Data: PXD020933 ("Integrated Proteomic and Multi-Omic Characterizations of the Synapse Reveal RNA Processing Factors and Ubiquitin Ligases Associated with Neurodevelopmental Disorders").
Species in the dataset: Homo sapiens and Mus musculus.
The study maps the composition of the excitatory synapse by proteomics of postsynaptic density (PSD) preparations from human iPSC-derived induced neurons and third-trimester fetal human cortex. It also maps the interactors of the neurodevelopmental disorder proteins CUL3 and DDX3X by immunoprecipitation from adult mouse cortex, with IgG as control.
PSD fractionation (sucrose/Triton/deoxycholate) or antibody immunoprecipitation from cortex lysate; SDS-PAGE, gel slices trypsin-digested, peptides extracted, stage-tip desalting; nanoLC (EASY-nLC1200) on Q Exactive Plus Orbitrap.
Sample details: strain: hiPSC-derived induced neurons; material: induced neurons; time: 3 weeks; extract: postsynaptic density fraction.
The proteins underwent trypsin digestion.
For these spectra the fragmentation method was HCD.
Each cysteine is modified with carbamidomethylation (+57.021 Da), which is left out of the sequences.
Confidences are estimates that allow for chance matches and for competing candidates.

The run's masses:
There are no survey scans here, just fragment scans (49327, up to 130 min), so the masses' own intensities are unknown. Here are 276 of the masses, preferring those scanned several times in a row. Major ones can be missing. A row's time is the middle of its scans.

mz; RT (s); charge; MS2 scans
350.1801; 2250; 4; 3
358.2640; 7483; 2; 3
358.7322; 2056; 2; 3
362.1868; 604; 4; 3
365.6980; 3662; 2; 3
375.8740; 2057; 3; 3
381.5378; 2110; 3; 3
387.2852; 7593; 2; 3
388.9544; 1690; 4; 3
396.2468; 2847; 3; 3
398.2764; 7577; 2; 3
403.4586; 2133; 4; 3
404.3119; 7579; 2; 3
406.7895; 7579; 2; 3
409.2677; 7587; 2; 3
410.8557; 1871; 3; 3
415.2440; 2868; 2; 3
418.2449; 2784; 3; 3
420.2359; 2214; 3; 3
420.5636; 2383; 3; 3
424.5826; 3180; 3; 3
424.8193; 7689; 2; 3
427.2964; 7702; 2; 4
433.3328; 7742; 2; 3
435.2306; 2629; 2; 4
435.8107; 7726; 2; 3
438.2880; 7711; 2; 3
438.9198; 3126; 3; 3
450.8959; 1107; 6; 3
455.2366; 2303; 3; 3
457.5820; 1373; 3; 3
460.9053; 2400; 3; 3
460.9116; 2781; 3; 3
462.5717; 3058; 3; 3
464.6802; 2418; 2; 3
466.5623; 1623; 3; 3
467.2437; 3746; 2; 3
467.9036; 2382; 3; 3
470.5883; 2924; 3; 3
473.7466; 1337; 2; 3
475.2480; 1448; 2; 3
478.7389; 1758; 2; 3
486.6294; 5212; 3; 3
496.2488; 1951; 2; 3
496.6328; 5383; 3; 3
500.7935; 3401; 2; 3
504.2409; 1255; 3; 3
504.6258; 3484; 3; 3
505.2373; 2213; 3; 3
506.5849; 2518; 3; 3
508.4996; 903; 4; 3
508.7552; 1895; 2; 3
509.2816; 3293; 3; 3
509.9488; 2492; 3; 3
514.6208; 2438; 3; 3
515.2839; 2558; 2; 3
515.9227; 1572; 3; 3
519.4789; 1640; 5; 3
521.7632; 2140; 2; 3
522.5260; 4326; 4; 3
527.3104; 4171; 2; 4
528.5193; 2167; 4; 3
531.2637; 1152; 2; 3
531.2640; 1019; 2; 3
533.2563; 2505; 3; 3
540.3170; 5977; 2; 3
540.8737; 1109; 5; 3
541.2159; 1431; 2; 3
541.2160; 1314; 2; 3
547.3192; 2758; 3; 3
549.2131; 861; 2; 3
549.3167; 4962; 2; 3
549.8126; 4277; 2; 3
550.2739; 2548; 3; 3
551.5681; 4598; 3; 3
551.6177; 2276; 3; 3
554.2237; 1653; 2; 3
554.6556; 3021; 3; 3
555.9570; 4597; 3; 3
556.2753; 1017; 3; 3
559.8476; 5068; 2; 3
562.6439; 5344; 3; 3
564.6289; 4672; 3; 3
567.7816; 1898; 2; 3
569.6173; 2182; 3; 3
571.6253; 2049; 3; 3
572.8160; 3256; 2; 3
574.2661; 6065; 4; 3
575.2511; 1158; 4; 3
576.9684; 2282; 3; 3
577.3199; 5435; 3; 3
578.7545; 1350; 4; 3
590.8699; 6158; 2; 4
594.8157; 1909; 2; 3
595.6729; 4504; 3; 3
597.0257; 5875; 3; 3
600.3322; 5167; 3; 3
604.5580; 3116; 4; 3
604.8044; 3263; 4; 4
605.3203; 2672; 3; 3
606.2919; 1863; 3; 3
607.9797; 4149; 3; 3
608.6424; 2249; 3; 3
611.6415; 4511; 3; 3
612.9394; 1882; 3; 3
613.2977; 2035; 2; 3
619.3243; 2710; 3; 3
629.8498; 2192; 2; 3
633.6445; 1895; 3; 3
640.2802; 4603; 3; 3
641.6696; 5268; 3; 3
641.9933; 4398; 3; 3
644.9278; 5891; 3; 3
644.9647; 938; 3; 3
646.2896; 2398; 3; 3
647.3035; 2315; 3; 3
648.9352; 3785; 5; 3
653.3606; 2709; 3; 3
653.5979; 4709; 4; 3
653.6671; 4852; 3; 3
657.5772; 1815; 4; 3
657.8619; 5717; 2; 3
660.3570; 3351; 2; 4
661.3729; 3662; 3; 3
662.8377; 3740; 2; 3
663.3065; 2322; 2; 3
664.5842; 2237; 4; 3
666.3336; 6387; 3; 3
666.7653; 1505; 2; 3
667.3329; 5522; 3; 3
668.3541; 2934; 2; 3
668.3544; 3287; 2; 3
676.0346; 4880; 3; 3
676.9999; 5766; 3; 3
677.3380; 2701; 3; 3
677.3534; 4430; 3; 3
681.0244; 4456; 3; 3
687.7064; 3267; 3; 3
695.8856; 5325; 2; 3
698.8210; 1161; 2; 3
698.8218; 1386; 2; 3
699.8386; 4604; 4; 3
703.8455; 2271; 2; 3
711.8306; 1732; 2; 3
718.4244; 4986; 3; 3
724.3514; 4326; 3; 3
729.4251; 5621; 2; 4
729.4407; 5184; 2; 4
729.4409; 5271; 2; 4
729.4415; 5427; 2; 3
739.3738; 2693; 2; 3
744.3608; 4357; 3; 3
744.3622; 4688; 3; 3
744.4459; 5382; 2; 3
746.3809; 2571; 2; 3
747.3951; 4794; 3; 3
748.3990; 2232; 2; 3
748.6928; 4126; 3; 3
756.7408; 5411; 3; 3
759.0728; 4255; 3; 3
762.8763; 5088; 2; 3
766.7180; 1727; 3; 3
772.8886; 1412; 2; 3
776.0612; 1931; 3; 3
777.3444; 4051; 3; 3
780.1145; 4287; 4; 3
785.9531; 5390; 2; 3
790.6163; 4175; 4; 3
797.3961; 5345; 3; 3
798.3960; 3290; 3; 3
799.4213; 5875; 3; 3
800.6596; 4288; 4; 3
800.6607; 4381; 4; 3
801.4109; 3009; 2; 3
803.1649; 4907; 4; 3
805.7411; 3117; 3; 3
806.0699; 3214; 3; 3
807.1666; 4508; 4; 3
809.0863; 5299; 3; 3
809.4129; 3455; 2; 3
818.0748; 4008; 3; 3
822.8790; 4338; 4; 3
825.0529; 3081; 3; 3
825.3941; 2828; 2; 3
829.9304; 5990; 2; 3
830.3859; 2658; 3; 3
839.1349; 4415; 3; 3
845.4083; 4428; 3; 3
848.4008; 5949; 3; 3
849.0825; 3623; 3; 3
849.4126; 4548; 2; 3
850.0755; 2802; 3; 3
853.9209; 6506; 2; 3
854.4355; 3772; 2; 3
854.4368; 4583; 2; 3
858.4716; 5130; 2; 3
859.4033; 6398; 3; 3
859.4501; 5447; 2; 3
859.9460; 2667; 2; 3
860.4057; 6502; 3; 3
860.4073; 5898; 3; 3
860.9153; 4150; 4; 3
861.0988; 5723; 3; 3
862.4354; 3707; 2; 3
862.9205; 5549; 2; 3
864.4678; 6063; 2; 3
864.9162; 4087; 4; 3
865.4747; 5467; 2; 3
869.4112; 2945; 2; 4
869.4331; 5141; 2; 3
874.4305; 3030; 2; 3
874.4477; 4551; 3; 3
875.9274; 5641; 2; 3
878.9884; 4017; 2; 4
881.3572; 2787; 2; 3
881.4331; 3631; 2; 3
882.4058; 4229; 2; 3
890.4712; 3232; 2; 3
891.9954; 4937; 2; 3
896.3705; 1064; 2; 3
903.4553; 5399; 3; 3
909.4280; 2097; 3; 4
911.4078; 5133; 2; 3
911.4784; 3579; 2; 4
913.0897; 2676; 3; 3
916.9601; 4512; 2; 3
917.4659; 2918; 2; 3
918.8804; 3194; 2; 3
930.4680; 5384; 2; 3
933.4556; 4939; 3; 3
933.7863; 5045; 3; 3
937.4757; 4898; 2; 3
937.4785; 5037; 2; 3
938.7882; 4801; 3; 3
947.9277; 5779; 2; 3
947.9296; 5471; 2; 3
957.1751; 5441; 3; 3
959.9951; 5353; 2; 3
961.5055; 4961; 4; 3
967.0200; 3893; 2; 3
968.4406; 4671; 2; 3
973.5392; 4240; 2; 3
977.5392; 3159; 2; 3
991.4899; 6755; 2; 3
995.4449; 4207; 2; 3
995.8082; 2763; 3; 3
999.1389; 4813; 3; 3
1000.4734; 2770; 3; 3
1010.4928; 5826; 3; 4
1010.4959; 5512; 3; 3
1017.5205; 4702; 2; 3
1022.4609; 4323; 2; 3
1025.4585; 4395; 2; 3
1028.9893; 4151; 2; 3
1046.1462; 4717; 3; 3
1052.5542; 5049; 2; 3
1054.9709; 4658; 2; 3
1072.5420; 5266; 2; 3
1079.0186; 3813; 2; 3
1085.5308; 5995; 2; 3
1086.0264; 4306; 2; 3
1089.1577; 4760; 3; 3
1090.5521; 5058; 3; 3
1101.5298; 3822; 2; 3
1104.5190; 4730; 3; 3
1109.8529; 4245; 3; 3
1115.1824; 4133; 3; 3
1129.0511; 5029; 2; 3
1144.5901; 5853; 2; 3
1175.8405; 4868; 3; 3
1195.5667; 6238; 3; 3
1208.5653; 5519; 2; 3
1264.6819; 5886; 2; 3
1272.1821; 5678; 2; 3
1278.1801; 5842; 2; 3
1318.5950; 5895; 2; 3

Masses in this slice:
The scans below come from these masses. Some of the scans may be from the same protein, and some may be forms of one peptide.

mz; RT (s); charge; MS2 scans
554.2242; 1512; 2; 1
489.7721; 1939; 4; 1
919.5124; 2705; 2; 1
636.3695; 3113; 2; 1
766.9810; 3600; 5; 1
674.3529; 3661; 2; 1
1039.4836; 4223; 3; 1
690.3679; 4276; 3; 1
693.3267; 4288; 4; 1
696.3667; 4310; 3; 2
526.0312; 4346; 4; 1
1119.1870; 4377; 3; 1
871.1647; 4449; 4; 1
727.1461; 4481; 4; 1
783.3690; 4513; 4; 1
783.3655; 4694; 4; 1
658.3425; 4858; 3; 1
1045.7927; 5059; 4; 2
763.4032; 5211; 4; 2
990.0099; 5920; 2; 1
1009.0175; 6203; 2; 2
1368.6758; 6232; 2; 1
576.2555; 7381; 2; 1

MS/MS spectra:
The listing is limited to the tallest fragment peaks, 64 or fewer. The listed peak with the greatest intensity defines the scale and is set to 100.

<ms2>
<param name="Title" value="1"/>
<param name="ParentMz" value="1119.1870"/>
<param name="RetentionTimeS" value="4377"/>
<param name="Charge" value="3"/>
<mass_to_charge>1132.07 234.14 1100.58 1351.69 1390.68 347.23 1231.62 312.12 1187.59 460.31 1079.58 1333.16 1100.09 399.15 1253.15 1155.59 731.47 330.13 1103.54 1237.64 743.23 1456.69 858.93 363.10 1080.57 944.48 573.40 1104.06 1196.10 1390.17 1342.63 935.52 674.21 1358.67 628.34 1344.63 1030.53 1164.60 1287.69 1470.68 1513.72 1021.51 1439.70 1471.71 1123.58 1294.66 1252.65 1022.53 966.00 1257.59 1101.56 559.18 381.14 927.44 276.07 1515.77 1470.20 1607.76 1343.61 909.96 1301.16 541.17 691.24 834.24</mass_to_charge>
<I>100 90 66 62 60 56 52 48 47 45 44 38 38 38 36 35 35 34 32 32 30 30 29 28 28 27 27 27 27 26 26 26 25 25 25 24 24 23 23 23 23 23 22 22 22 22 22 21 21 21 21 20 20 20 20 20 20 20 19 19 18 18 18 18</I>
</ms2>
Fragment annotation: 234.14 -> y2 | 276.07 -> internal CD | 312.12 -> b3-18 | 330.13 -> b3 | 347.23 -> y3 | 363.10 -> internal SCD | 399.15 -> b4-18 | 460.31 -> y4 | 559.18 -> b5-18 | 573.40 -> y5 | 674.21 -> b6-18 | 731.47 -> y7 | 834.24 -> b7-18 | 858.93 -> y18(2+) | 935.52 -> y9 | 966.00 -> y20(2+) | 1021.51 -> y21-17(2+) | 1079.58 -> y11 | 1123.58 -> y23-17(2+) | 1132.07 -> y23(2+) | 1187.59 -> y24-17(2+) | 1196.10 -> y24(2+) | 1237.64 -> y13 | 1252.65 -> y25(2+) | 1253.15 -> y25(2+) iso1 | 1287.69 -> y15-64 | 1294.66 -> y14 | 1351.69 -> y15 | 1390.17 -> y27(2+) | 1390.68 -> y27(2+) iso1 | 1470.20 -> y28(2+) | 1513.72 -> y29(2+)
Proposed sequence: EAESCDCLQGFQLTHS[+27.9949]LGGGTGSGM[+15.9949]GTLLISK (45%) or EAESCDCLQGFQLTHS[+27.9949]LGGGTGSGM[+15.9949]GTLLLSK (45%) or another sequence or form (10%)

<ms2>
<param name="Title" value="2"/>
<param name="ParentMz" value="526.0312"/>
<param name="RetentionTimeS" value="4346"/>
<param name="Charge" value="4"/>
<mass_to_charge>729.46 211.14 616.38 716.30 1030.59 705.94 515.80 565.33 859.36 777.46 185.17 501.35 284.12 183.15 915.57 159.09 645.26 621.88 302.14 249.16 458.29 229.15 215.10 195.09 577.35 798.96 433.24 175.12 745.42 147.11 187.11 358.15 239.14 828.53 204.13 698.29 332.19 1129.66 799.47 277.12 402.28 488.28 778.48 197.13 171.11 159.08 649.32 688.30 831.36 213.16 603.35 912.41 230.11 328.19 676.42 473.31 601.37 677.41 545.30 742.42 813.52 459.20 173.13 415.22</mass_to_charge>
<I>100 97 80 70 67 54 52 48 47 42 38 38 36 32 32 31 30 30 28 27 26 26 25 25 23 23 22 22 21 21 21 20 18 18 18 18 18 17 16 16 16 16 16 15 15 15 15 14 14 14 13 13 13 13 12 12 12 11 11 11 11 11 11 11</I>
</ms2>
Fragment annotation: 147.11 -> y1 | 185.17 -> internal LV-28 | 187.11 -> internal SV | 195.09 -> b2 | 213.16 -> internal LV | 215.10 -> internal AE[+14.0157] | 284.12 -> internal VDS-18 | 302.14 -> internal VDS | 328.19 -> internal AE[+14.0157]L | 358.15 -> b3 | 402.28 -> y3 | 415.22 -> internal LVDS | 458.29 -> y8(2+) | 459.20 -> b4 | 501.35 -> y4 | 515.80 -> y9(2+) | 565.33 -> y10(2+) | 616.38 -> y5 | 621.88 -> y11(2+) | 645.26 -> b6 | 688.30 -> a7 | 698.29 -> b7-18 | 716.30 -> b7 | 729.46 -> y6 | 828.53 -> y7 | 831.36 -> a8 | 859.36 -> b8 | 915.57 -> y8 | 1030.59 -> y9 | 1129.66 -> y10
Proposed sequence: GHYTEGAE[+14.0157]LVDSVLDVVRK (90%)

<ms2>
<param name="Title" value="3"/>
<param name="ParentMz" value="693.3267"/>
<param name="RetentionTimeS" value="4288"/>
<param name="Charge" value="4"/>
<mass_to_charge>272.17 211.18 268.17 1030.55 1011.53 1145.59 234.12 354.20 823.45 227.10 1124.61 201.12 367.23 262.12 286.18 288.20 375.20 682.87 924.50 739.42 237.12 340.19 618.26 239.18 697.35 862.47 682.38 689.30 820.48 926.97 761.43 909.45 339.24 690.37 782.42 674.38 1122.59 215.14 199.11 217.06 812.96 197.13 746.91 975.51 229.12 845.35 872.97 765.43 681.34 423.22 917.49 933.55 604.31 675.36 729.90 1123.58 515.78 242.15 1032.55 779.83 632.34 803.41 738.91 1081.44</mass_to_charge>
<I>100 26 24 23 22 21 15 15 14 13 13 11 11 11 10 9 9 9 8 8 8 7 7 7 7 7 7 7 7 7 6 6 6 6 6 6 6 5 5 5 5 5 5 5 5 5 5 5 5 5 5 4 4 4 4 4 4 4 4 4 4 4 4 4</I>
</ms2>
Fragment annotation: 268.17 -> b3-18 | 272.17 -> y2 | 286.18 -> b3 | 340.19 -> internal PEL | 367.23 -> b4-18 | 618.26 -> y5 | 689.30 -> y6 | 697.35 -> internal PELTQQ | 779.83 -> y13(2+) | 845.35 -> y14(2+) | 1081.44 -> y9
Proposed sequence: ALTVPELTQQMFDSKNM[+15.9949]MAACDPR (85%) or another sequence or form (15%)

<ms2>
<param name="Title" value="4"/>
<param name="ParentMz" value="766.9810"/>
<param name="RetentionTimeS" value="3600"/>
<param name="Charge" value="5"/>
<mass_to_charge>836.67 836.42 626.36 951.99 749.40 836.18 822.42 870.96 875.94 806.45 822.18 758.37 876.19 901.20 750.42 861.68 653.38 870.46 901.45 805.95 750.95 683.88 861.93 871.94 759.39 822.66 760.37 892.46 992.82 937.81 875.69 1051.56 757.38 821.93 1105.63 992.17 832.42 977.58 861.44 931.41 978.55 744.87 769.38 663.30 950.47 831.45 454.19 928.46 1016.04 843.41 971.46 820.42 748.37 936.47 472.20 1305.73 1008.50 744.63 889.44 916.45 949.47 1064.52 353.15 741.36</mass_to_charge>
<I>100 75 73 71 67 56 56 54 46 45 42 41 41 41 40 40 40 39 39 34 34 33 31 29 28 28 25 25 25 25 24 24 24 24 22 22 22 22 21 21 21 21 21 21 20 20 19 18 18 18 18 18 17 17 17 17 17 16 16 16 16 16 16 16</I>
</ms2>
Fragment annotation: 472.20 -> b5-18 | 626.36 -> y12(2+) | 683.88 -> y13(2+) | 749.40 -> y14(2+) | 805.95 -> y15(2+) | 806.45 -> y15(2+) iso1 | 861.44 -> y16-18(2+) | 861.93 -> y16-17(2+) | 870.46 -> y16(2+) | 870.96 -> y16(2+) iso1 | 937.81 -> y25(3+) | 951.99 -> y17(2+) | 992.17 -> y26(3+) | 1016.04 -> y18(2+) | 1051.56 -> y19(2+)
Proposed sequence: ETTGTGPNVYHENDTIAKYEIMDGAPVRGESIPIR (90%)

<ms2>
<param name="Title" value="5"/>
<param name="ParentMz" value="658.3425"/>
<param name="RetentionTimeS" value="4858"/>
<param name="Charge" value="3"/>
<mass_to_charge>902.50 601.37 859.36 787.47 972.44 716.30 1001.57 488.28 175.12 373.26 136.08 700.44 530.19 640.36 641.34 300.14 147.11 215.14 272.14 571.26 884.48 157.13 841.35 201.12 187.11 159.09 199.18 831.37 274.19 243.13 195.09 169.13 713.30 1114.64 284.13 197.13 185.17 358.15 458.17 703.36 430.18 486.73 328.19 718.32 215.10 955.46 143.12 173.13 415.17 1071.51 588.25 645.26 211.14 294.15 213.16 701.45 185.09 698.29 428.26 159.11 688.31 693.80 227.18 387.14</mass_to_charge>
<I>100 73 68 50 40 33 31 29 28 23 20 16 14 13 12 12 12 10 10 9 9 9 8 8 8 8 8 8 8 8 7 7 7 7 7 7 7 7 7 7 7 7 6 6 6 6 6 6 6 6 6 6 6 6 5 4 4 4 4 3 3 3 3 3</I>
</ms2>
Compared with scan 2, the neutral mass is about 128.09 Da lighter. Recurring here: scan 2's b2, b3, b6, b7 and b8. Shifted by that mass: scan 2's y3 to 274.19 (y2 here), y4 to 373.26 (y3 here), y5 to 488.28 (y4 here), y6 to 601.37 (y5 here), y7 to 700.44 (y6 here).
Fragment annotation: 136.08 -> imm(Y) | 159.11 -> internal SV-28 | 175.12 -> y1 | 185.17 -> internal LV-28 | 187.11 -> internal SV | 195.09 -> b2 | 213.16 -> internal LV | 215.10 -> internal AE[+14.0157] | 274.19 -> y2 | 328.19 -> internal AE[+14.0157]L | 358.15 -> b3 | 373.26 -> y3 | 430.18 -> b8(2+) | 486.73 -> b9(2+) | 488.28 -> y4 | 588.25 -> b5 | 601.37 -> y5 | 645.26 -> b6 | 688.31 -> a7 | 698.29 -> b7-18 | 700.44 -> y6 | 716.30 -> b7 | 787.47 -> y7 | 831.37 -> a8 | 841.35 -> b8-18 | 859.36 -> b8 | 884.48 -> y8-18 | 902.50 -> y8 | 972.44 -> b9 | 1001.57 -> y9 | 1071.51 -> b10 | 1114.64 -> y10
Proposed sequence: GHYTEGAE[+14.0157]LVDSVLDVVR (90%)

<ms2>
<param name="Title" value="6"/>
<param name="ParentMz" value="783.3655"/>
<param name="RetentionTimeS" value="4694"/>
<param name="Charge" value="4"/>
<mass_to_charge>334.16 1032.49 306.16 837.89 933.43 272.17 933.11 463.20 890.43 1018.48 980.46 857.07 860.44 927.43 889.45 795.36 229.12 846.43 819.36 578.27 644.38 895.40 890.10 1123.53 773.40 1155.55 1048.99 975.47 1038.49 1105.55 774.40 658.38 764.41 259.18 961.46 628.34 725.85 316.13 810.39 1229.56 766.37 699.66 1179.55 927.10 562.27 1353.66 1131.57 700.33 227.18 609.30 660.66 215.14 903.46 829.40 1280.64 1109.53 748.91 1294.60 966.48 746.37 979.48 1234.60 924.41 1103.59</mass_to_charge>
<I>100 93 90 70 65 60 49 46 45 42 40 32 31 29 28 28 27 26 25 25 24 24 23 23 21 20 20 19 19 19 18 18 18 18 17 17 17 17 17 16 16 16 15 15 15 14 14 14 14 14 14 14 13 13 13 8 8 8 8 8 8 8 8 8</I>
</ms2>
Fragment annotation: none
Proposed sequence: unknown

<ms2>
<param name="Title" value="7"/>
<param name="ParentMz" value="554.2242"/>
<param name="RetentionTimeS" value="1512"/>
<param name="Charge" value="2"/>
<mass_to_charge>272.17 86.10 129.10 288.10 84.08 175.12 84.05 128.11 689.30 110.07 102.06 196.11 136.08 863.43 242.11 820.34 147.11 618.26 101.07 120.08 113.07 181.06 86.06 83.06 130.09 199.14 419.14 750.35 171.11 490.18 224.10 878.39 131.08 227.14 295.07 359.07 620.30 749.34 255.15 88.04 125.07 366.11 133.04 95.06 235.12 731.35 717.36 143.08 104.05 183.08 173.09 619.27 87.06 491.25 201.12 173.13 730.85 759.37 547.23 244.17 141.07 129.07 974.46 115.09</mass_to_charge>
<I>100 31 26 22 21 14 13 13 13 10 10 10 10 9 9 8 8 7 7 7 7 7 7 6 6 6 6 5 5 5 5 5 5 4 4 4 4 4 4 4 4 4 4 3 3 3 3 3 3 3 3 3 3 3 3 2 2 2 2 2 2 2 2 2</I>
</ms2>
Against scan 3, the neutral mass is about 1662.84 Da lighter. Recurring here: that scan's y2, y5 and y6.
Fragment annotation: 87.06 -> imm(N) | 88.04 -> imm(D) | 104.05 -> imm(M) | 113.07 -> a1 | 133.04 -> imm(C(cam)) | 141.07 -> b1 | 175.12 -> y1 | 224.10 -> b2-64 | 255.15 -> y2-17 | 272.17 -> y2 | 288.10 -> b2 | 419.14 -> b3 | 490.18 -> b4 | 547.23 -> y4 | 618.26 -> y5 | 689.30 -> y6 | 820.34 -> y7
Proposed sequence: [+26.0157]-NM[+15.9949]MAACDPR (90%)

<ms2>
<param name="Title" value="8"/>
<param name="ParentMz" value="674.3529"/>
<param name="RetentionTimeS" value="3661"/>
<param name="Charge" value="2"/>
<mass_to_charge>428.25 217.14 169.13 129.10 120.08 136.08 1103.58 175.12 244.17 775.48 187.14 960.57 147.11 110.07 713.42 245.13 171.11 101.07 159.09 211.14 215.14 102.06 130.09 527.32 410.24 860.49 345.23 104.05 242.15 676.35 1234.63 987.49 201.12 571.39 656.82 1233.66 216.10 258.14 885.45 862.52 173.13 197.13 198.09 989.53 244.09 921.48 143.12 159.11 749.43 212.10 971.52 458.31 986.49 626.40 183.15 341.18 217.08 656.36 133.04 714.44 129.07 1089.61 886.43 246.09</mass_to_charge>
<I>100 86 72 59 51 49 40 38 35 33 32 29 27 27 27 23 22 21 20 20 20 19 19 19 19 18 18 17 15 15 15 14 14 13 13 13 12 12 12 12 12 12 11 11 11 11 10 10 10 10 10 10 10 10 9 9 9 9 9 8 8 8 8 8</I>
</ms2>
Fragment annotation: 104.05 -> imm(M) | 120.08 -> imm(F) | 129.10 -> y1-18 | 130.09 -> y1-17 | 147.11 -> y1 | 217.14 -> a2 | 244.17 -> y2 | 245.13 -> b2 | 410.24 -> y4-18 | 428.25 -> y4 | 527.32 -> y5 | 626.40 -> y6 | 713.42 -> y7 | 860.49 -> y8 | 971.52 -> y9-18 | 989.53 -> y9 | 1103.58 -> y10 | 1234.63 -> y11
Proposed sequence: IMNT[+27.9949]FSVVPSPK (90%)

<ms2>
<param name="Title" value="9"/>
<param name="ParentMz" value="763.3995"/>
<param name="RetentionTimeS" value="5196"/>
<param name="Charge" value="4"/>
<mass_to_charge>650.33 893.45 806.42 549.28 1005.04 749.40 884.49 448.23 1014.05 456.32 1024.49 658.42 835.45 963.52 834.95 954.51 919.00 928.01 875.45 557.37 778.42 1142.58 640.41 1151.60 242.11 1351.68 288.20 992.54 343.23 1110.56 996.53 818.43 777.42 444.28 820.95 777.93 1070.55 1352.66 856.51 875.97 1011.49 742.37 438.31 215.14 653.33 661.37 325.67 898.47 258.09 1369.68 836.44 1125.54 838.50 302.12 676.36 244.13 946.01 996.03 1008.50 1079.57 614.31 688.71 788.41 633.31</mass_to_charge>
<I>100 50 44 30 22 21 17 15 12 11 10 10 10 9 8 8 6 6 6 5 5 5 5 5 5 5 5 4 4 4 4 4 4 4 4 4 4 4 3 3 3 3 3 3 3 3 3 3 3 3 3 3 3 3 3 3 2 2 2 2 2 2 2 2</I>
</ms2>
Fragment annotation: 215.14 -> b2 | 244.13 -> internal SGV | 288.20 -> y2 | 325.67 -> y5(2+) | 343.23 -> b3 | 438.31 -> b4-18 | 444.28 -> internal KLTT | 448.23 -> y3 | 456.32 -> b4 | 549.28 -> y4 | 557.37 -> b5 | 633.31 -> y5-17 | 640.41 -> b6-18 | 650.33 -> y5 | 658.42 -> b6 | 676.36 -> b19(3+) | 749.40 -> y6 | 778.42 -> b14(2+) | 788.41 -> y7-18 | 806.42 -> y7 | 834.95 -> b15(2+) | 835.45 -> b15(2+) iso1 | 838.50 -> b8-18 | 856.51 -> b8 | 875.97 -> b16-17(2+) | 884.49 -> b16(2+) | 893.45 -> y8 | 919.00 -> b17-18(2+) | 928.01 -> b17(2+) | 954.51 -> b18-18(2+) | 963.52 -> b18(2+) | 1005.04 -> b19-18(2+) | 1014.05 -> b19(2+) | 1024.49 -> y9 | 1070.55 -> b20-18(2+) | 1079.57 -> b20(2+) | 1125.54 -> y10 | 1142.58 -> b22-18(2+) | 1151.60 -> b22(2+)
Proposed sequence: TLKLTTPTYGDLNHLVSATMSGVTTCLR (99%)

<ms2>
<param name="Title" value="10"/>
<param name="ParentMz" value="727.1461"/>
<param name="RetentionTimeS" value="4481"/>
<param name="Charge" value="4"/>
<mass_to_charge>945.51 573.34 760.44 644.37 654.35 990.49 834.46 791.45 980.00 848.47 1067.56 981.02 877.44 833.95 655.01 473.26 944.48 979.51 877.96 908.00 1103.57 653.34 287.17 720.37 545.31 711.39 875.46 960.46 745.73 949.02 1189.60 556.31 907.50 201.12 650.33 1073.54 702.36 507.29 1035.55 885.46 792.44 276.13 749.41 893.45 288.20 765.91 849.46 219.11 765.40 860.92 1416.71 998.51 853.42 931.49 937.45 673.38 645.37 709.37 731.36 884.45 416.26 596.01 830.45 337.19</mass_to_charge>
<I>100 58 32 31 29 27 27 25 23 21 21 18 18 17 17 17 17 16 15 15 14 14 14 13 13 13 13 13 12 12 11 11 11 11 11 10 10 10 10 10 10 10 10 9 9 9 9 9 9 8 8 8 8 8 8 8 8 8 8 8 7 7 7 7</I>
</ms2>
Fragment annotation: 219.11 -> internal FA | 276.13 -> internal GFA | 287.17 -> y5(2+) | 337.19 -> b6(2+) | 473.26 -> y9(2+) | 507.29 -> b13(3+) | 556.31 -> b14(3+) | 573.34 -> y5 | 644.37 -> y6 | 654.35 -> b16(3+) | 673.38 -> b6 | 760.44 -> b13(2+) | 791.45 -> y7 | 830.45 -> y8-18 | 833.95 -> b14(2+) | 834.46 -> b14(2+) iso1 | 848.47 -> y8 | 907.50 -> b15(2+) | 908.00 -> b15(2+) iso1 | 945.51 -> y9 | 981.02 -> b16(2+) | 1067.56 -> y18(2+)
Proposed sequence: KLAVNM[+15.9949]VPFPRLHFFM[+15.9949]PGFAPLTSR (90%)

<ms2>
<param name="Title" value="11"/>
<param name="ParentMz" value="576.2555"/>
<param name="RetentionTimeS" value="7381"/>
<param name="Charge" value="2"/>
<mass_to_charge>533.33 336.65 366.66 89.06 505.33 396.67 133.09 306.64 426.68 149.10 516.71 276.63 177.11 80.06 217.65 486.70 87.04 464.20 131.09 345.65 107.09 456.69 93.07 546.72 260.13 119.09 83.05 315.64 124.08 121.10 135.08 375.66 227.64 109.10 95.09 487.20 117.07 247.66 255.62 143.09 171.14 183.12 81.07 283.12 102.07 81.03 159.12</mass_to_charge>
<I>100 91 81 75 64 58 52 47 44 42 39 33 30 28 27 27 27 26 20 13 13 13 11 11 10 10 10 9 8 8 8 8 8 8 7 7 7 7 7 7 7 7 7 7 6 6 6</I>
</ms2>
Fragment annotation: none
Proposed sequence: not identified

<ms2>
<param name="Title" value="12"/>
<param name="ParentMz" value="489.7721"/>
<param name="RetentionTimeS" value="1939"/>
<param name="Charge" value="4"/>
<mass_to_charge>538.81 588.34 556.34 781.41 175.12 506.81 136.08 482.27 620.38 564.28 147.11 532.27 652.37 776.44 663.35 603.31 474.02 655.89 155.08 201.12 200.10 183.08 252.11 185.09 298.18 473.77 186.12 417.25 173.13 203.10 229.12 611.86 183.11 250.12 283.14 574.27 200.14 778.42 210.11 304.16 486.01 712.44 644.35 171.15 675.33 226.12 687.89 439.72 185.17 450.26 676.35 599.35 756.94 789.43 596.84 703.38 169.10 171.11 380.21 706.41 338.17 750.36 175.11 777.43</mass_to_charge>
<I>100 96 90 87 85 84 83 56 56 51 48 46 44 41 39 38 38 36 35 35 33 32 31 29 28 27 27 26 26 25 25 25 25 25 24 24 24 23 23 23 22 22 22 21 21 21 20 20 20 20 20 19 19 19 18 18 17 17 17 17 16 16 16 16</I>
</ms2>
Fragment annotation: 175.12 -> y1 | 252.11 -> b2 | 283.14 -> b5-17(2+) | 380.21 -> b3 | 473.77 -> precursor-64(4+) | 474.02 -> precursor-64(4+) iso1 | 482.27 -> y7(2+) | 506.81 -> y8-64(2+) | 538.81 -> y8(2+) | 556.34 -> y9-64(2+) | 588.34 -> y9(2+) | 620.38 -> y10-64(2+) | 652.37 -> y10(2+) | 655.89 -> y11-64(2+) | 687.89 -> y11(2+)
Proposed sequence: HNKTTAQVLIRFPM[+15.9949]QR (99%)

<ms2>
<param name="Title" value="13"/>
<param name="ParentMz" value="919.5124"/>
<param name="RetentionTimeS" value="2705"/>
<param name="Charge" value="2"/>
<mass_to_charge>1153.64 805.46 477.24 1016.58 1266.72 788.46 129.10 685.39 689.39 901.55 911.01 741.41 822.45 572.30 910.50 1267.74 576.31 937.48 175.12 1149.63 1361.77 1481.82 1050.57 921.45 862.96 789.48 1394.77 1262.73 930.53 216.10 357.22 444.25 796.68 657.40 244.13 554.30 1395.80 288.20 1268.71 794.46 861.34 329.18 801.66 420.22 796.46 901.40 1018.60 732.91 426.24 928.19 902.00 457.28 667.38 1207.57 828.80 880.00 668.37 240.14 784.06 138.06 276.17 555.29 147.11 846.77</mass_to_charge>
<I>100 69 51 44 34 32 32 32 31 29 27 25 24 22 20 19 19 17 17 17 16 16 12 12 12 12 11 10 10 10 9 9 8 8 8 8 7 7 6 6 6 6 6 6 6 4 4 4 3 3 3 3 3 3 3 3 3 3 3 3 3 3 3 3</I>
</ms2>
Fragment annotation: 175.12 -> y1 | 216.10 -> internal SQ | 244.13 -> internal DK | 276.17 -> y2 | 329.18 -> internal SQI | 357.22 -> b3 | 420.22 -> y4 | 426.24 -> b4-18 | 444.25 -> b4 | 457.28 -> internal KSQI | 477.24 -> y5 | 554.30 -> b5-18 | 555.29 -> b5-17 | 572.30 -> b5 | 576.31 -> y6 | 667.38 -> b6-18 | 685.39 -> b6 | 689.39 -> y7 | 741.41 -> y14(2+) | 788.46 -> y8 | 794.46 -> a7 | 796.46 -> y15-18(2+) | 805.46 -> y15(2+) | 822.45 -> b7 | 862.96 -> y16(2+) | 901.55 -> y9 | 910.50 -> precursor-18(2+) | 911.01 -> precursor-17(2+) | 937.48 -> b8 | 1016.58 -> y10 | 1050.57 -> b9 | 1149.63 -> b10 | 1153.64 -> y11 | 1262.73 -> b11 | 1266.72 -> y12 | 1361.77 -> b12 | 1394.77 -> y13 | 1481.82 -> y14
Proposed sequence: LDKSQIHDIVLVGGSTR (99%)

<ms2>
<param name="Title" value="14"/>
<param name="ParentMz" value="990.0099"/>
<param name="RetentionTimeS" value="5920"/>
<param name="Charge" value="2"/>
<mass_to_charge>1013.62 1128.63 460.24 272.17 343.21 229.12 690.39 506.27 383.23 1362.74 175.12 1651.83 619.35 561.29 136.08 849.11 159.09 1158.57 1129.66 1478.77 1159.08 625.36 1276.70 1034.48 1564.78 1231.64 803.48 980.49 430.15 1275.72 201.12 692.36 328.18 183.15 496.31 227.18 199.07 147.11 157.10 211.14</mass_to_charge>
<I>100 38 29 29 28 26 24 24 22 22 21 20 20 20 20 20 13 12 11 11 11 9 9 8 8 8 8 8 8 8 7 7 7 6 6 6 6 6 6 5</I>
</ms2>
Fragment annotation: 136.08 -> imm(Y) | 175.12 -> y1 | 183.15 -> internal PL-28 | 201.12 -> a2 | 211.14 -> internal PL | 227.18 -> internal LL | 229.12 -> b2 | 272.17 -> y2 | 328.18 -> b3 | 343.21 -> y3 | 506.27 -> y4 | 619.35 -> y5 | 690.39 -> y6 | 803.48 -> y7 | 1013.62 -> y9 | 1128.63 -> y10 | 1275.72 -> y11 | 1362.74 -> y12 | 1564.78 -> y14 | 1651.83 -> y15
Proposed sequence: LDVSSDSFDPLLALYAPR (99%)

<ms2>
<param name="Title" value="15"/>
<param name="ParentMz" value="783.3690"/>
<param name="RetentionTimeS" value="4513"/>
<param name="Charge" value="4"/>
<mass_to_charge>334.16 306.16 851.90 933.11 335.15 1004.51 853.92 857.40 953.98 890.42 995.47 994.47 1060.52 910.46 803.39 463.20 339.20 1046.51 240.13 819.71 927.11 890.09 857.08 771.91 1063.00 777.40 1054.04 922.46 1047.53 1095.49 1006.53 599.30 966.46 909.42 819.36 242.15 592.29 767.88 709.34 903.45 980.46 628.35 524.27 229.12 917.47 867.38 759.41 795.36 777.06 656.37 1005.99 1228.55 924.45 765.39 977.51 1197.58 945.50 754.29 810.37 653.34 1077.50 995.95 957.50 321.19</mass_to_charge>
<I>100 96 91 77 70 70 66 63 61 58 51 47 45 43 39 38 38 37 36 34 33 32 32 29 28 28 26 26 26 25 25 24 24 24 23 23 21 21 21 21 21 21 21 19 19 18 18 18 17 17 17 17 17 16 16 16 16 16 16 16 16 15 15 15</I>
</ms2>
Fragment annotation: 306.16 -> a2 | 334.16 -> b2 | 463.20 -> b3 | 592.29 -> y10(2+) | 851.90 -> y15(2+) | 857.08 -> y23(3+) | 890.09 -> y24(3+) | 890.42 -> y24(3+) iso1 | 909.42 -> y16(2+) | 933.11 -> y25(3+) | 994.47 -> y18(2+) | 1046.51 -> y9 | 1063.00 -> y19(2+) | 1228.55 -> y22(2+)
Proposed sequence: FWEVISDEHGIDPTGTYHGDSDLQLE[+14.0157]R (25%) or another sequence or form (75%)

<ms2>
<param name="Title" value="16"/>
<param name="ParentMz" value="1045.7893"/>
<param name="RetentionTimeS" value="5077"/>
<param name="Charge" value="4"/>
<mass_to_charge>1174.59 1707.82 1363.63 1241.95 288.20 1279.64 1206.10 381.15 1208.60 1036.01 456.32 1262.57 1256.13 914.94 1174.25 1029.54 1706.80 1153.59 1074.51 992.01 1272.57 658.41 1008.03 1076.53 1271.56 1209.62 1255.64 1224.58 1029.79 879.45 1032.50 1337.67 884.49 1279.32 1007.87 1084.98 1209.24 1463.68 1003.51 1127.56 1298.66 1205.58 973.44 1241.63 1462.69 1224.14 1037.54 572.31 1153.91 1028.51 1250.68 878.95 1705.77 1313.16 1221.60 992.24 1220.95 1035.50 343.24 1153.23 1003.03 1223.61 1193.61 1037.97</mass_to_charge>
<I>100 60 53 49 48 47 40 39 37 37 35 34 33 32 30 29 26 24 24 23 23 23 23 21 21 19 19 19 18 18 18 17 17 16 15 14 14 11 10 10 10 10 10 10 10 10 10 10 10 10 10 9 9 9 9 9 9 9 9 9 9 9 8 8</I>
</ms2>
Fragment annotation: 288.20 -> y2 | 343.24 -> b3 | 456.32 -> b4 | 658.41 -> b6 | 884.49 -> b16(2+) | 1003.03 -> y18(2+) | 1076.53 -> y19(2+) | 1153.59 -> y21-18(2+) | 1174.25 -> y32(3+) | 1174.59 -> b11-17 | 1206.10 -> y22(2+) | 1241.63 -> y34(3+) | 1241.95 -> y34(3+) iso1 | 1255.64 -> y23(2+) | 1256.13 -> y23(2+) iso1 | 1279.32 -> y35(3+) | 1279.64 -> y35(3+) iso1
Proposed sequence: TLKLTTPTYGDLNHLVSATM[+15.9949]SGVTTCLRFPGQLNADLR via the M+2 peak (30%) or TLKLTTPTYGDLN[+0.9840]HLVSATM[+15.9949]SGVTTCLRFPGQLNADLR via the M+1 peak (25%) or another sequence or form (45%)

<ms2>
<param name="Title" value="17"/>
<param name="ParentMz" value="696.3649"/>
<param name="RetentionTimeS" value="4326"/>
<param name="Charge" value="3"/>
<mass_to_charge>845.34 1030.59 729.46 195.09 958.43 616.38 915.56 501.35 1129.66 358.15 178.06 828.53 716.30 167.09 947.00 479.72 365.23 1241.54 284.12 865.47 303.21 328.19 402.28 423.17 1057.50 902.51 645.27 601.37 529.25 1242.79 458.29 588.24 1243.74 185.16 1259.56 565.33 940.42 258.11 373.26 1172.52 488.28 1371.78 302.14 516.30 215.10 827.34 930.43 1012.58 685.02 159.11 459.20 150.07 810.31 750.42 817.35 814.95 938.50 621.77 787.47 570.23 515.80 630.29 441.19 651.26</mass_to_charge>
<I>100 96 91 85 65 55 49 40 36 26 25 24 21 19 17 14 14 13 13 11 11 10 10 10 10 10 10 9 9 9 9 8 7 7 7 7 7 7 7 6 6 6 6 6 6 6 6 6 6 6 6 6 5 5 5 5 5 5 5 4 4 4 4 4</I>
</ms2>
Against scan 2, this peptide measures about 14.02 Da lighter. Shared peaks include scan 2's y6, y7, y8, y8(2+), y9, y9(2+), y10 and y10(2+). Shifted by that mass: that scan's b8 to 845.34.
Fragment annotation: 167.09 -> a2 | 195.09 -> b2 | 215.10 -> internal VD | 258.11 -> internal EGA | 284.12 -> internal VDS-18 | 302.14 -> internal VDS | 303.21 -> y2 | 328.19 -> internal LVD | 358.15 -> b3 | 365.23 -> y6(2+) | 402.28 -> y3 | 423.17 -> b8(2+) | 441.19 -> b4-18 | 458.29 -> y8(2+) | 459.20 -> b4 | 479.72 -> b9(2+) | 501.35 -> y4 | 515.80 -> y9(2+) | 529.25 -> b10(2+) | 565.33 -> y10(2+) | 570.23 -> b5-18 | 588.24 -> b5 | 616.38 -> y5 | 630.29 -> b12(2+) | 645.27 -> b6 | 716.30 -> b7 | 729.46 -> y6 | 750.42 -> y14(2+) | 814.95 -> y15(2+) | 817.35 -> a8 | 827.34 -> b8-18 | 828.53 -> y7 | 845.34 -> b8 | 865.47 -> y16(2+) | 915.56 -> y8 | 930.43 -> a9 | 940.42 -> b9-18 | 947.00 -> y17(2+) | 958.43 -> b9 | 1012.58 -> y9-18 | 1030.59 -> y9 | 1057.50 -> b10 | 1129.66 -> y10 | 1172.52 -> b11 | 1241.54 -> b12-18 | 1259.56 -> b12 | 1371.78 -> y12
Proposed sequence: GHYTEGAELVDSVLDVVRK (99%)

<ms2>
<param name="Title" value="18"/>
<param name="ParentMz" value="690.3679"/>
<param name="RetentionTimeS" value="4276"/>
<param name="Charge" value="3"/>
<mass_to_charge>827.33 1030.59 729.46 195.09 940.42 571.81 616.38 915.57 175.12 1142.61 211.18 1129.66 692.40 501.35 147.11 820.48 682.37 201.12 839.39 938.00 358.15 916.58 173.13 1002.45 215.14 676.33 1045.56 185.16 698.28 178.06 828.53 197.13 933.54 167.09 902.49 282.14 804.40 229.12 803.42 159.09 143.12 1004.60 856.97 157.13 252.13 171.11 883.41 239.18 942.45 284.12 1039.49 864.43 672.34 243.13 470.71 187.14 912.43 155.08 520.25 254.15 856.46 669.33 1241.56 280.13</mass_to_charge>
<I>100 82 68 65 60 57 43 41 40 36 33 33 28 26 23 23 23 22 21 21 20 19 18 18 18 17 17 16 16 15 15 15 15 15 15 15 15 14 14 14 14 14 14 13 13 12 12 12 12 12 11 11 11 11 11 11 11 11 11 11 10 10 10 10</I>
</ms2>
Fragment annotation: 147.11 -> y1 | 167.09 -> a2 | 195.09 -> b2 | 201.12 -> internal LD-28 | 215.14 -> internal EL-28 | 229.12 -> internal LD | 243.13 -> internal EL | 358.15 -> b3 | 470.71 -> b9(2+) | 501.35 -> y4 | 520.25 -> b10(2+) | 616.38 -> y5 | 729.46 -> y6 | 827.33 -> b8 | 828.53 -> y7 | 856.46 -> y16(2+) | 856.97 -> y16(2+) iso1 | 915.57 -> y8 | 938.00 -> y17(2+) | 940.42 -> b9 | 1030.59 -> y9 | 1039.49 -> b10 | 1129.66 -> y10 | 1241.56 -> b12
Proposed sequence: GHYT[-18.0106]EGAELVDSVLDVVRK (40%) or GHYTE[-18.0106]GAELVDSVLDVVRK (35%) or GHYTEGAE[-18.0106]LVDSVLDVVRK (10%)

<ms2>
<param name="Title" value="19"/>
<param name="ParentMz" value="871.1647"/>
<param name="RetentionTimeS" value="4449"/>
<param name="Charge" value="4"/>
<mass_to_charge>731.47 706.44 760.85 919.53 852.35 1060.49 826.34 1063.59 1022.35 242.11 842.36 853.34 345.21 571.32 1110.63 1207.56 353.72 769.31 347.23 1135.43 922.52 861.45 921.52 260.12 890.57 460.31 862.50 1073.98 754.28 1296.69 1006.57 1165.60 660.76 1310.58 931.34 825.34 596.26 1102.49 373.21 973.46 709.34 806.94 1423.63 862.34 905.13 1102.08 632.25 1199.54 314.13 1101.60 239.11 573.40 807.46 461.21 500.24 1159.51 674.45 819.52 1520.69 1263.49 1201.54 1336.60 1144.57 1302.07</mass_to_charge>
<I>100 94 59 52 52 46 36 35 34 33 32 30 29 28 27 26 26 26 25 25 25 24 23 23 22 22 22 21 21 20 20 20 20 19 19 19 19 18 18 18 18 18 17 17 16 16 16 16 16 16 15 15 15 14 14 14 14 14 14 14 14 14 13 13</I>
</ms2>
Fragment annotation: 347.23 -> y3 | 460.31 -> y4 | 500.24 -> b4 | 573.40 -> y5 | 632.25 -> b10(2+) | 660.76 -> b11(2+) | 674.45 -> y6 | 731.47 -> y7 | 862.50 -> y8 | 919.53 -> y9 | 1006.57 -> y10 | 1022.35 -> b8 | 1063.59 -> y11 | 1073.98 -> b18(2+) | 1102.49 -> b19(2+) | 1135.43 -> b9 | 1159.51 -> b21(2+) | 1165.60 -> y24-17(2+) | 1201.54 -> b22-17(2+) | 1263.49 -> b10 | 1302.07 -> b25-17(2+) | 1310.58 -> b25(2+)
Proposed sequence: [+42.0106]-KEAESCDCLQGFQLTHSLGGGTGSGMGTLLISK (35%) or [+42.0106]-KEAESCDCLQGFQLTHSLGGGTGSGMGTLLLSK (35%) or another sequence or form (30%)

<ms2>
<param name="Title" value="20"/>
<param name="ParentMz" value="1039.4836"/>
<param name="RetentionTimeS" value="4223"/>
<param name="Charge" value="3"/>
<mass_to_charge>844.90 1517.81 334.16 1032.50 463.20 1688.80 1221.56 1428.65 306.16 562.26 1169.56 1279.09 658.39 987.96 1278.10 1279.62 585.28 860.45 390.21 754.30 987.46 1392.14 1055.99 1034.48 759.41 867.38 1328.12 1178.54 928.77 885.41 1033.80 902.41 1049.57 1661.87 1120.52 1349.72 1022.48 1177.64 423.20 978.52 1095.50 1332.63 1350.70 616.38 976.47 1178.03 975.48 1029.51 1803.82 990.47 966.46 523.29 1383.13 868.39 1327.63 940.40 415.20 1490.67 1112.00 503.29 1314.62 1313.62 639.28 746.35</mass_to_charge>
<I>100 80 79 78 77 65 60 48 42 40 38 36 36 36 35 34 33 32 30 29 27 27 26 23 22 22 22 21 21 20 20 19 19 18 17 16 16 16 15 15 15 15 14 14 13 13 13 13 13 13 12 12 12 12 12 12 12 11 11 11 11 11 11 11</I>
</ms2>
Fragment annotation: 306.16 -> a2 | 334.16 -> b2 | 415.20 -> internal WEV | 423.20 -> internal HGID | 463.20 -> b3 | 562.26 -> b4 | 585.28 -> y10(2+) | 658.39 -> y5 | 844.90 -> y15(2+) | 860.45 -> y7 | 902.41 -> y16(2+) | 975.48 -> y8 | 976.47 -> y8 iso1 | 987.46 -> y18(2+) | 987.96 -> y18(2+) iso1 | 990.47 -> y26(3+) | 1032.50 -> y9 | 1033.80 -> precursor-17(3+) | 1055.99 -> y19(2+) | 1112.00 -> y20-17(2+) | 1120.52 -> y20(2+) | 1169.56 -> y10 | 1178.03 -> y21(2+) | 1221.56 -> y22(2+) | 1278.10 -> y23(2+) | 1313.62 -> b11 | 1314.62 -> y11-18 | 1327.63 -> y24(2+) | 1328.12 -> y24(2+) iso1 | 1332.63 -> y11 | 1383.13 -> y25-18(2+) | 1392.14 -> y25(2+) | 1428.65 -> b12 | 1490.67 -> y13 | 1688.80 -> y15 | 1803.82 -> y16
Proposed sequence: FWEVISDEHGIDPTGTYHGDSDLQLER (99%)

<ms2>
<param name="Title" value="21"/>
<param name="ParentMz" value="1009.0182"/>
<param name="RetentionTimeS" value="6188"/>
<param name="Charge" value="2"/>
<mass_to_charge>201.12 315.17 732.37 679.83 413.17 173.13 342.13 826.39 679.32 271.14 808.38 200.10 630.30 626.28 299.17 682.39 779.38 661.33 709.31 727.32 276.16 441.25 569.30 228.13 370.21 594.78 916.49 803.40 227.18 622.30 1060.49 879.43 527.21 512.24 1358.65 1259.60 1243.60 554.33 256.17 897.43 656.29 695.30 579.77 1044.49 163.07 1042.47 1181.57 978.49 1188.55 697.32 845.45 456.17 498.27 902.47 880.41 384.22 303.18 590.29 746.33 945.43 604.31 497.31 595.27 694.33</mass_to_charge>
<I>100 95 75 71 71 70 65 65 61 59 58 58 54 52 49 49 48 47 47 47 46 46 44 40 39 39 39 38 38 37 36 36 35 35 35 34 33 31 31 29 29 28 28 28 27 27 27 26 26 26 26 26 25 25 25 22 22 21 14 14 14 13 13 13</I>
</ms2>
Fragment annotation: 163.07 -> y2 | 173.13 -> a2 | 200.10 -> internal GAA | 201.12 -> b2 | 256.17 -> internal AAI | 271.14 -> internal QAA | 276.16 -> y3 | 299.17 -> internal AVQ | 315.17 -> b3 | 342.13 -> internal PDE | 370.21 -> internal AAVQ | 384.22 -> internal QAAI | 413.17 -> internal PDEA | 456.17 -> internal NPDE | 512.24 -> internal PDEAV | 656.29 -> b6 | 709.31 -> b7-18 | 727.32 -> b7 | 808.38 -> b8-18 | 826.39 -> b8 | 879.43 -> b9-18 | 880.41 -> b9-17 | 897.43 -> b9 | 1060.49 -> b10 | 1188.55 -> b12 | 1259.60 -> b13 | 1358.65 -> b14
Proposed sequence: SINPDEAVAYGAAVQAAILSG (99%)

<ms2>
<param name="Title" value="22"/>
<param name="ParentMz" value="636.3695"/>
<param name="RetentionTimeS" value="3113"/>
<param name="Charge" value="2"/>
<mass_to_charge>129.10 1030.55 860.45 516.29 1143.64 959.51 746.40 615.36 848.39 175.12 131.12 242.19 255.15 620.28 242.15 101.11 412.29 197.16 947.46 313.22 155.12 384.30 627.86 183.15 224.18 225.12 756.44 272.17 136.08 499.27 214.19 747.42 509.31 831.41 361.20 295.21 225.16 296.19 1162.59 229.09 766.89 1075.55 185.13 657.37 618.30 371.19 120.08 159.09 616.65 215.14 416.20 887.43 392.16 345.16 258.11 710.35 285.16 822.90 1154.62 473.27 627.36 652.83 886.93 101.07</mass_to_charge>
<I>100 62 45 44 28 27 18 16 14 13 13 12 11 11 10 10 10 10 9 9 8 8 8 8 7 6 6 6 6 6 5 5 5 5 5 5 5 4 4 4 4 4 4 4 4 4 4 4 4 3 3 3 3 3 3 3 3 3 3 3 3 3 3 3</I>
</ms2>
Fragment annotation: 101.11 -> a1 | 120.08 -> imm(F) | 175.12 -> y1 | 185.13 -> internal LA | 214.19 -> a2 | 224.18 -> b2-18 | 225.16 -> b2-17 | 242.19 -> b2 | 255.15 -> y2-17 | 272.17 -> y2 | 285.16 -> internal AVN | 295.21 -> b3-18 | 296.19 -> b3-17 | 313.22 -> b3 | 345.16 -> internal VNM | 384.30 -> a4 | 412.29 -> b4 | 416.20 -> internal AVNM | 499.27 -> y4-17 | 509.31 -> b5-17 | 516.29 -> y4 | 615.36 -> y5 | 627.36 -> precursor-18(2+) | 627.86 -> precursor-17(2+) | 657.37 -> b6 | 746.40 -> y6 | 756.44 -> b7 | 860.45 -> y7 | 959.51 -> y8 | 1030.55 -> y9 | 1143.64 -> y10
Proposed sequence: KLAVNMVPFPR (99%)
Apparently also in the isolation window: LQELDAASKVTEQEWR/3 at m/z 634.99, with 242.15 -> b2 | 361.20 -> y2 | 371.19 -> b3 | 618.30 -> y4 | 848.39 -> y6 | 947.46 -> y7 | 1162.59 -> y9

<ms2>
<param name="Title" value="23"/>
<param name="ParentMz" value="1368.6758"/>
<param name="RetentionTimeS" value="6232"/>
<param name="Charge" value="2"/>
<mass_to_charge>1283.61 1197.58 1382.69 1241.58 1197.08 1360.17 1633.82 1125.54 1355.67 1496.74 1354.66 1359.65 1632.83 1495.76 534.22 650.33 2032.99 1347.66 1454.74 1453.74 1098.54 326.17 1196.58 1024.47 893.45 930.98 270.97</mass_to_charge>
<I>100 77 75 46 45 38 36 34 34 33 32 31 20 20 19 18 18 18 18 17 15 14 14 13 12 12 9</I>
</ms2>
Fragment annotation: 326.17 -> b3-18 | 534.22 -> internal PTYGD | 650.33 -> y5 | 893.45 -> y8 | 1125.54 -> y10 | 1196.58 -> y11 | 1197.08 -> y22(2+) | 1197.58 -> y22(2+) iso1 | 1241.58 -> b11 | 1283.61 -> y12 | 1354.66 -> b12 | 1355.67 -> b12 iso1 | 1360.17 -> precursor-17(2+) | 1382.69 -> y13 | 1453.74 -> b13 | 1454.74 -> b13 iso1 | 1495.76 -> y14 | 1632.83 -> y15 | 1633.82 -> y15 iso1
Proposed sequence: [+27.9949]-LTTPTYGDLNHLVSATMSGVTTCLR (25%) or LT[+27.9949]TPTYGDLNHLVSATMSGVTTCLR (5%) or LTT[+27.9949]PTYGDLNHLVSATMSGVTTCLR (5%) or another sequence or form (65%)

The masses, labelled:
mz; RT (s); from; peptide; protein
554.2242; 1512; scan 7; [+26.0157]-NM[+15.9949]MAACDPR; TUBB4B (or a close relative)
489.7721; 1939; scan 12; HNKTTAQVLIRFPM[+15.9949]QR; AKR1B1
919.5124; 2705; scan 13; LDKSQIHDIVLVGGSTR; HSPA8
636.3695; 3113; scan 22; KLAVNMVPFPR; TUBB4B (or a close relative)
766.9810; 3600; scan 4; ETTGTGPNVYHENDTIAKYEIMDGAPVRGESIPIR; VPS26B
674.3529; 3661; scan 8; IMNT[+27.9949]FSVVPSPK; TUBB4B (or a close relative)
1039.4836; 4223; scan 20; FWEVISDEHGIDPTGTYHGDSDLQLER; TUBB4B (or a close relative)
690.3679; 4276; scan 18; GHYT[-18.0106]EGAELVDSVLDVVRK (site uncertain); TUBB4B (or a close relative)
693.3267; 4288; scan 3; ALTVPELTQQMFDSKNM[+15.9949]MAACDPR; TUBB2A (or a close relative)
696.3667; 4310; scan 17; GHYTEGAELVDSVLDVVRK; TUBB4B (or a close relative)
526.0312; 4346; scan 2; GHYTEGAE[+14.0157]LVDSVLDVVRK; TUBB4B (or a close relative)
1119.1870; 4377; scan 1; EAESCDCLQGFQLTHS[+27.9949]LGGGTGSGM[+15.9949]GTLLISK (I or L uncertain); TUBB4B (or a close relative)
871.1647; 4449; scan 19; [+42.0106]-KEAESCDCLQGFQLTHSLGGGTGSGMGTLLISK (only a guess); TUBB4B (or a close relative), if the peptide is right
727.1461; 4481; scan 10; KLAVNM[+15.9949]VPFPRLHFFM[+15.9949]PGFAPLTSR; TUBB4B (or a close relative)
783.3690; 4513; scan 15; FWEVISDEHGIDPTGTYHGDSDLQLE[+14.0157]R (only a guess); TUBB4B (or a close relative), if the peptide is right
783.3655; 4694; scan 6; unassigned; -
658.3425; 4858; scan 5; GHYTEGAE[+14.0157]LVDSVLDVVR; TUBB4B (or a close relative)
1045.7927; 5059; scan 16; TLKLTTPTYGDLNHLVSATM[+15.9949]SGVTTCLRFPGQLNADLR via the M+2 peak (only a guess); TUBB4B (or a close relative), if the peptide is right
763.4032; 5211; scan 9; TLKLTTPTYGDLNHLVSATMSGVTTCLR; TUBB4B (or a close relative)
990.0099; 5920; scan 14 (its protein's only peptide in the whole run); LDVSSDSFDPLLALYAPR; LSM11 (rests on one peptide)
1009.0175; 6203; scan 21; SINPDEAVAYGAAVQAAILSG; HSPA8
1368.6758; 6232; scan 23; [+27.9949]-LTTPTYGDLNHLVSATMSGVTTCLR (only a guess); TUBB4B (or a close relative), if the peptide is right
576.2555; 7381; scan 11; unassigned; -

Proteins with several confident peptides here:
- Scans 1, 2, 5, 7, 8, 9, 10, 17, 18, 20 and 22: 9 peptides of Tubulin beta-4B chain (TUBB4B, P68371). These scans cover residues 20-46, 104-154, 163-174, 214-241, 252-276 and 298-306 of its 445 residues. Each could also come from a close relative. Scans 15, 16, 19 and 23 may belong here too.
- Scans 13 and 21: 2 peptides of Heat shock cognate 71 kDa protein (HSPA8, P11142). These scans cover residues 326-342 and 362-382 of its 646 residues.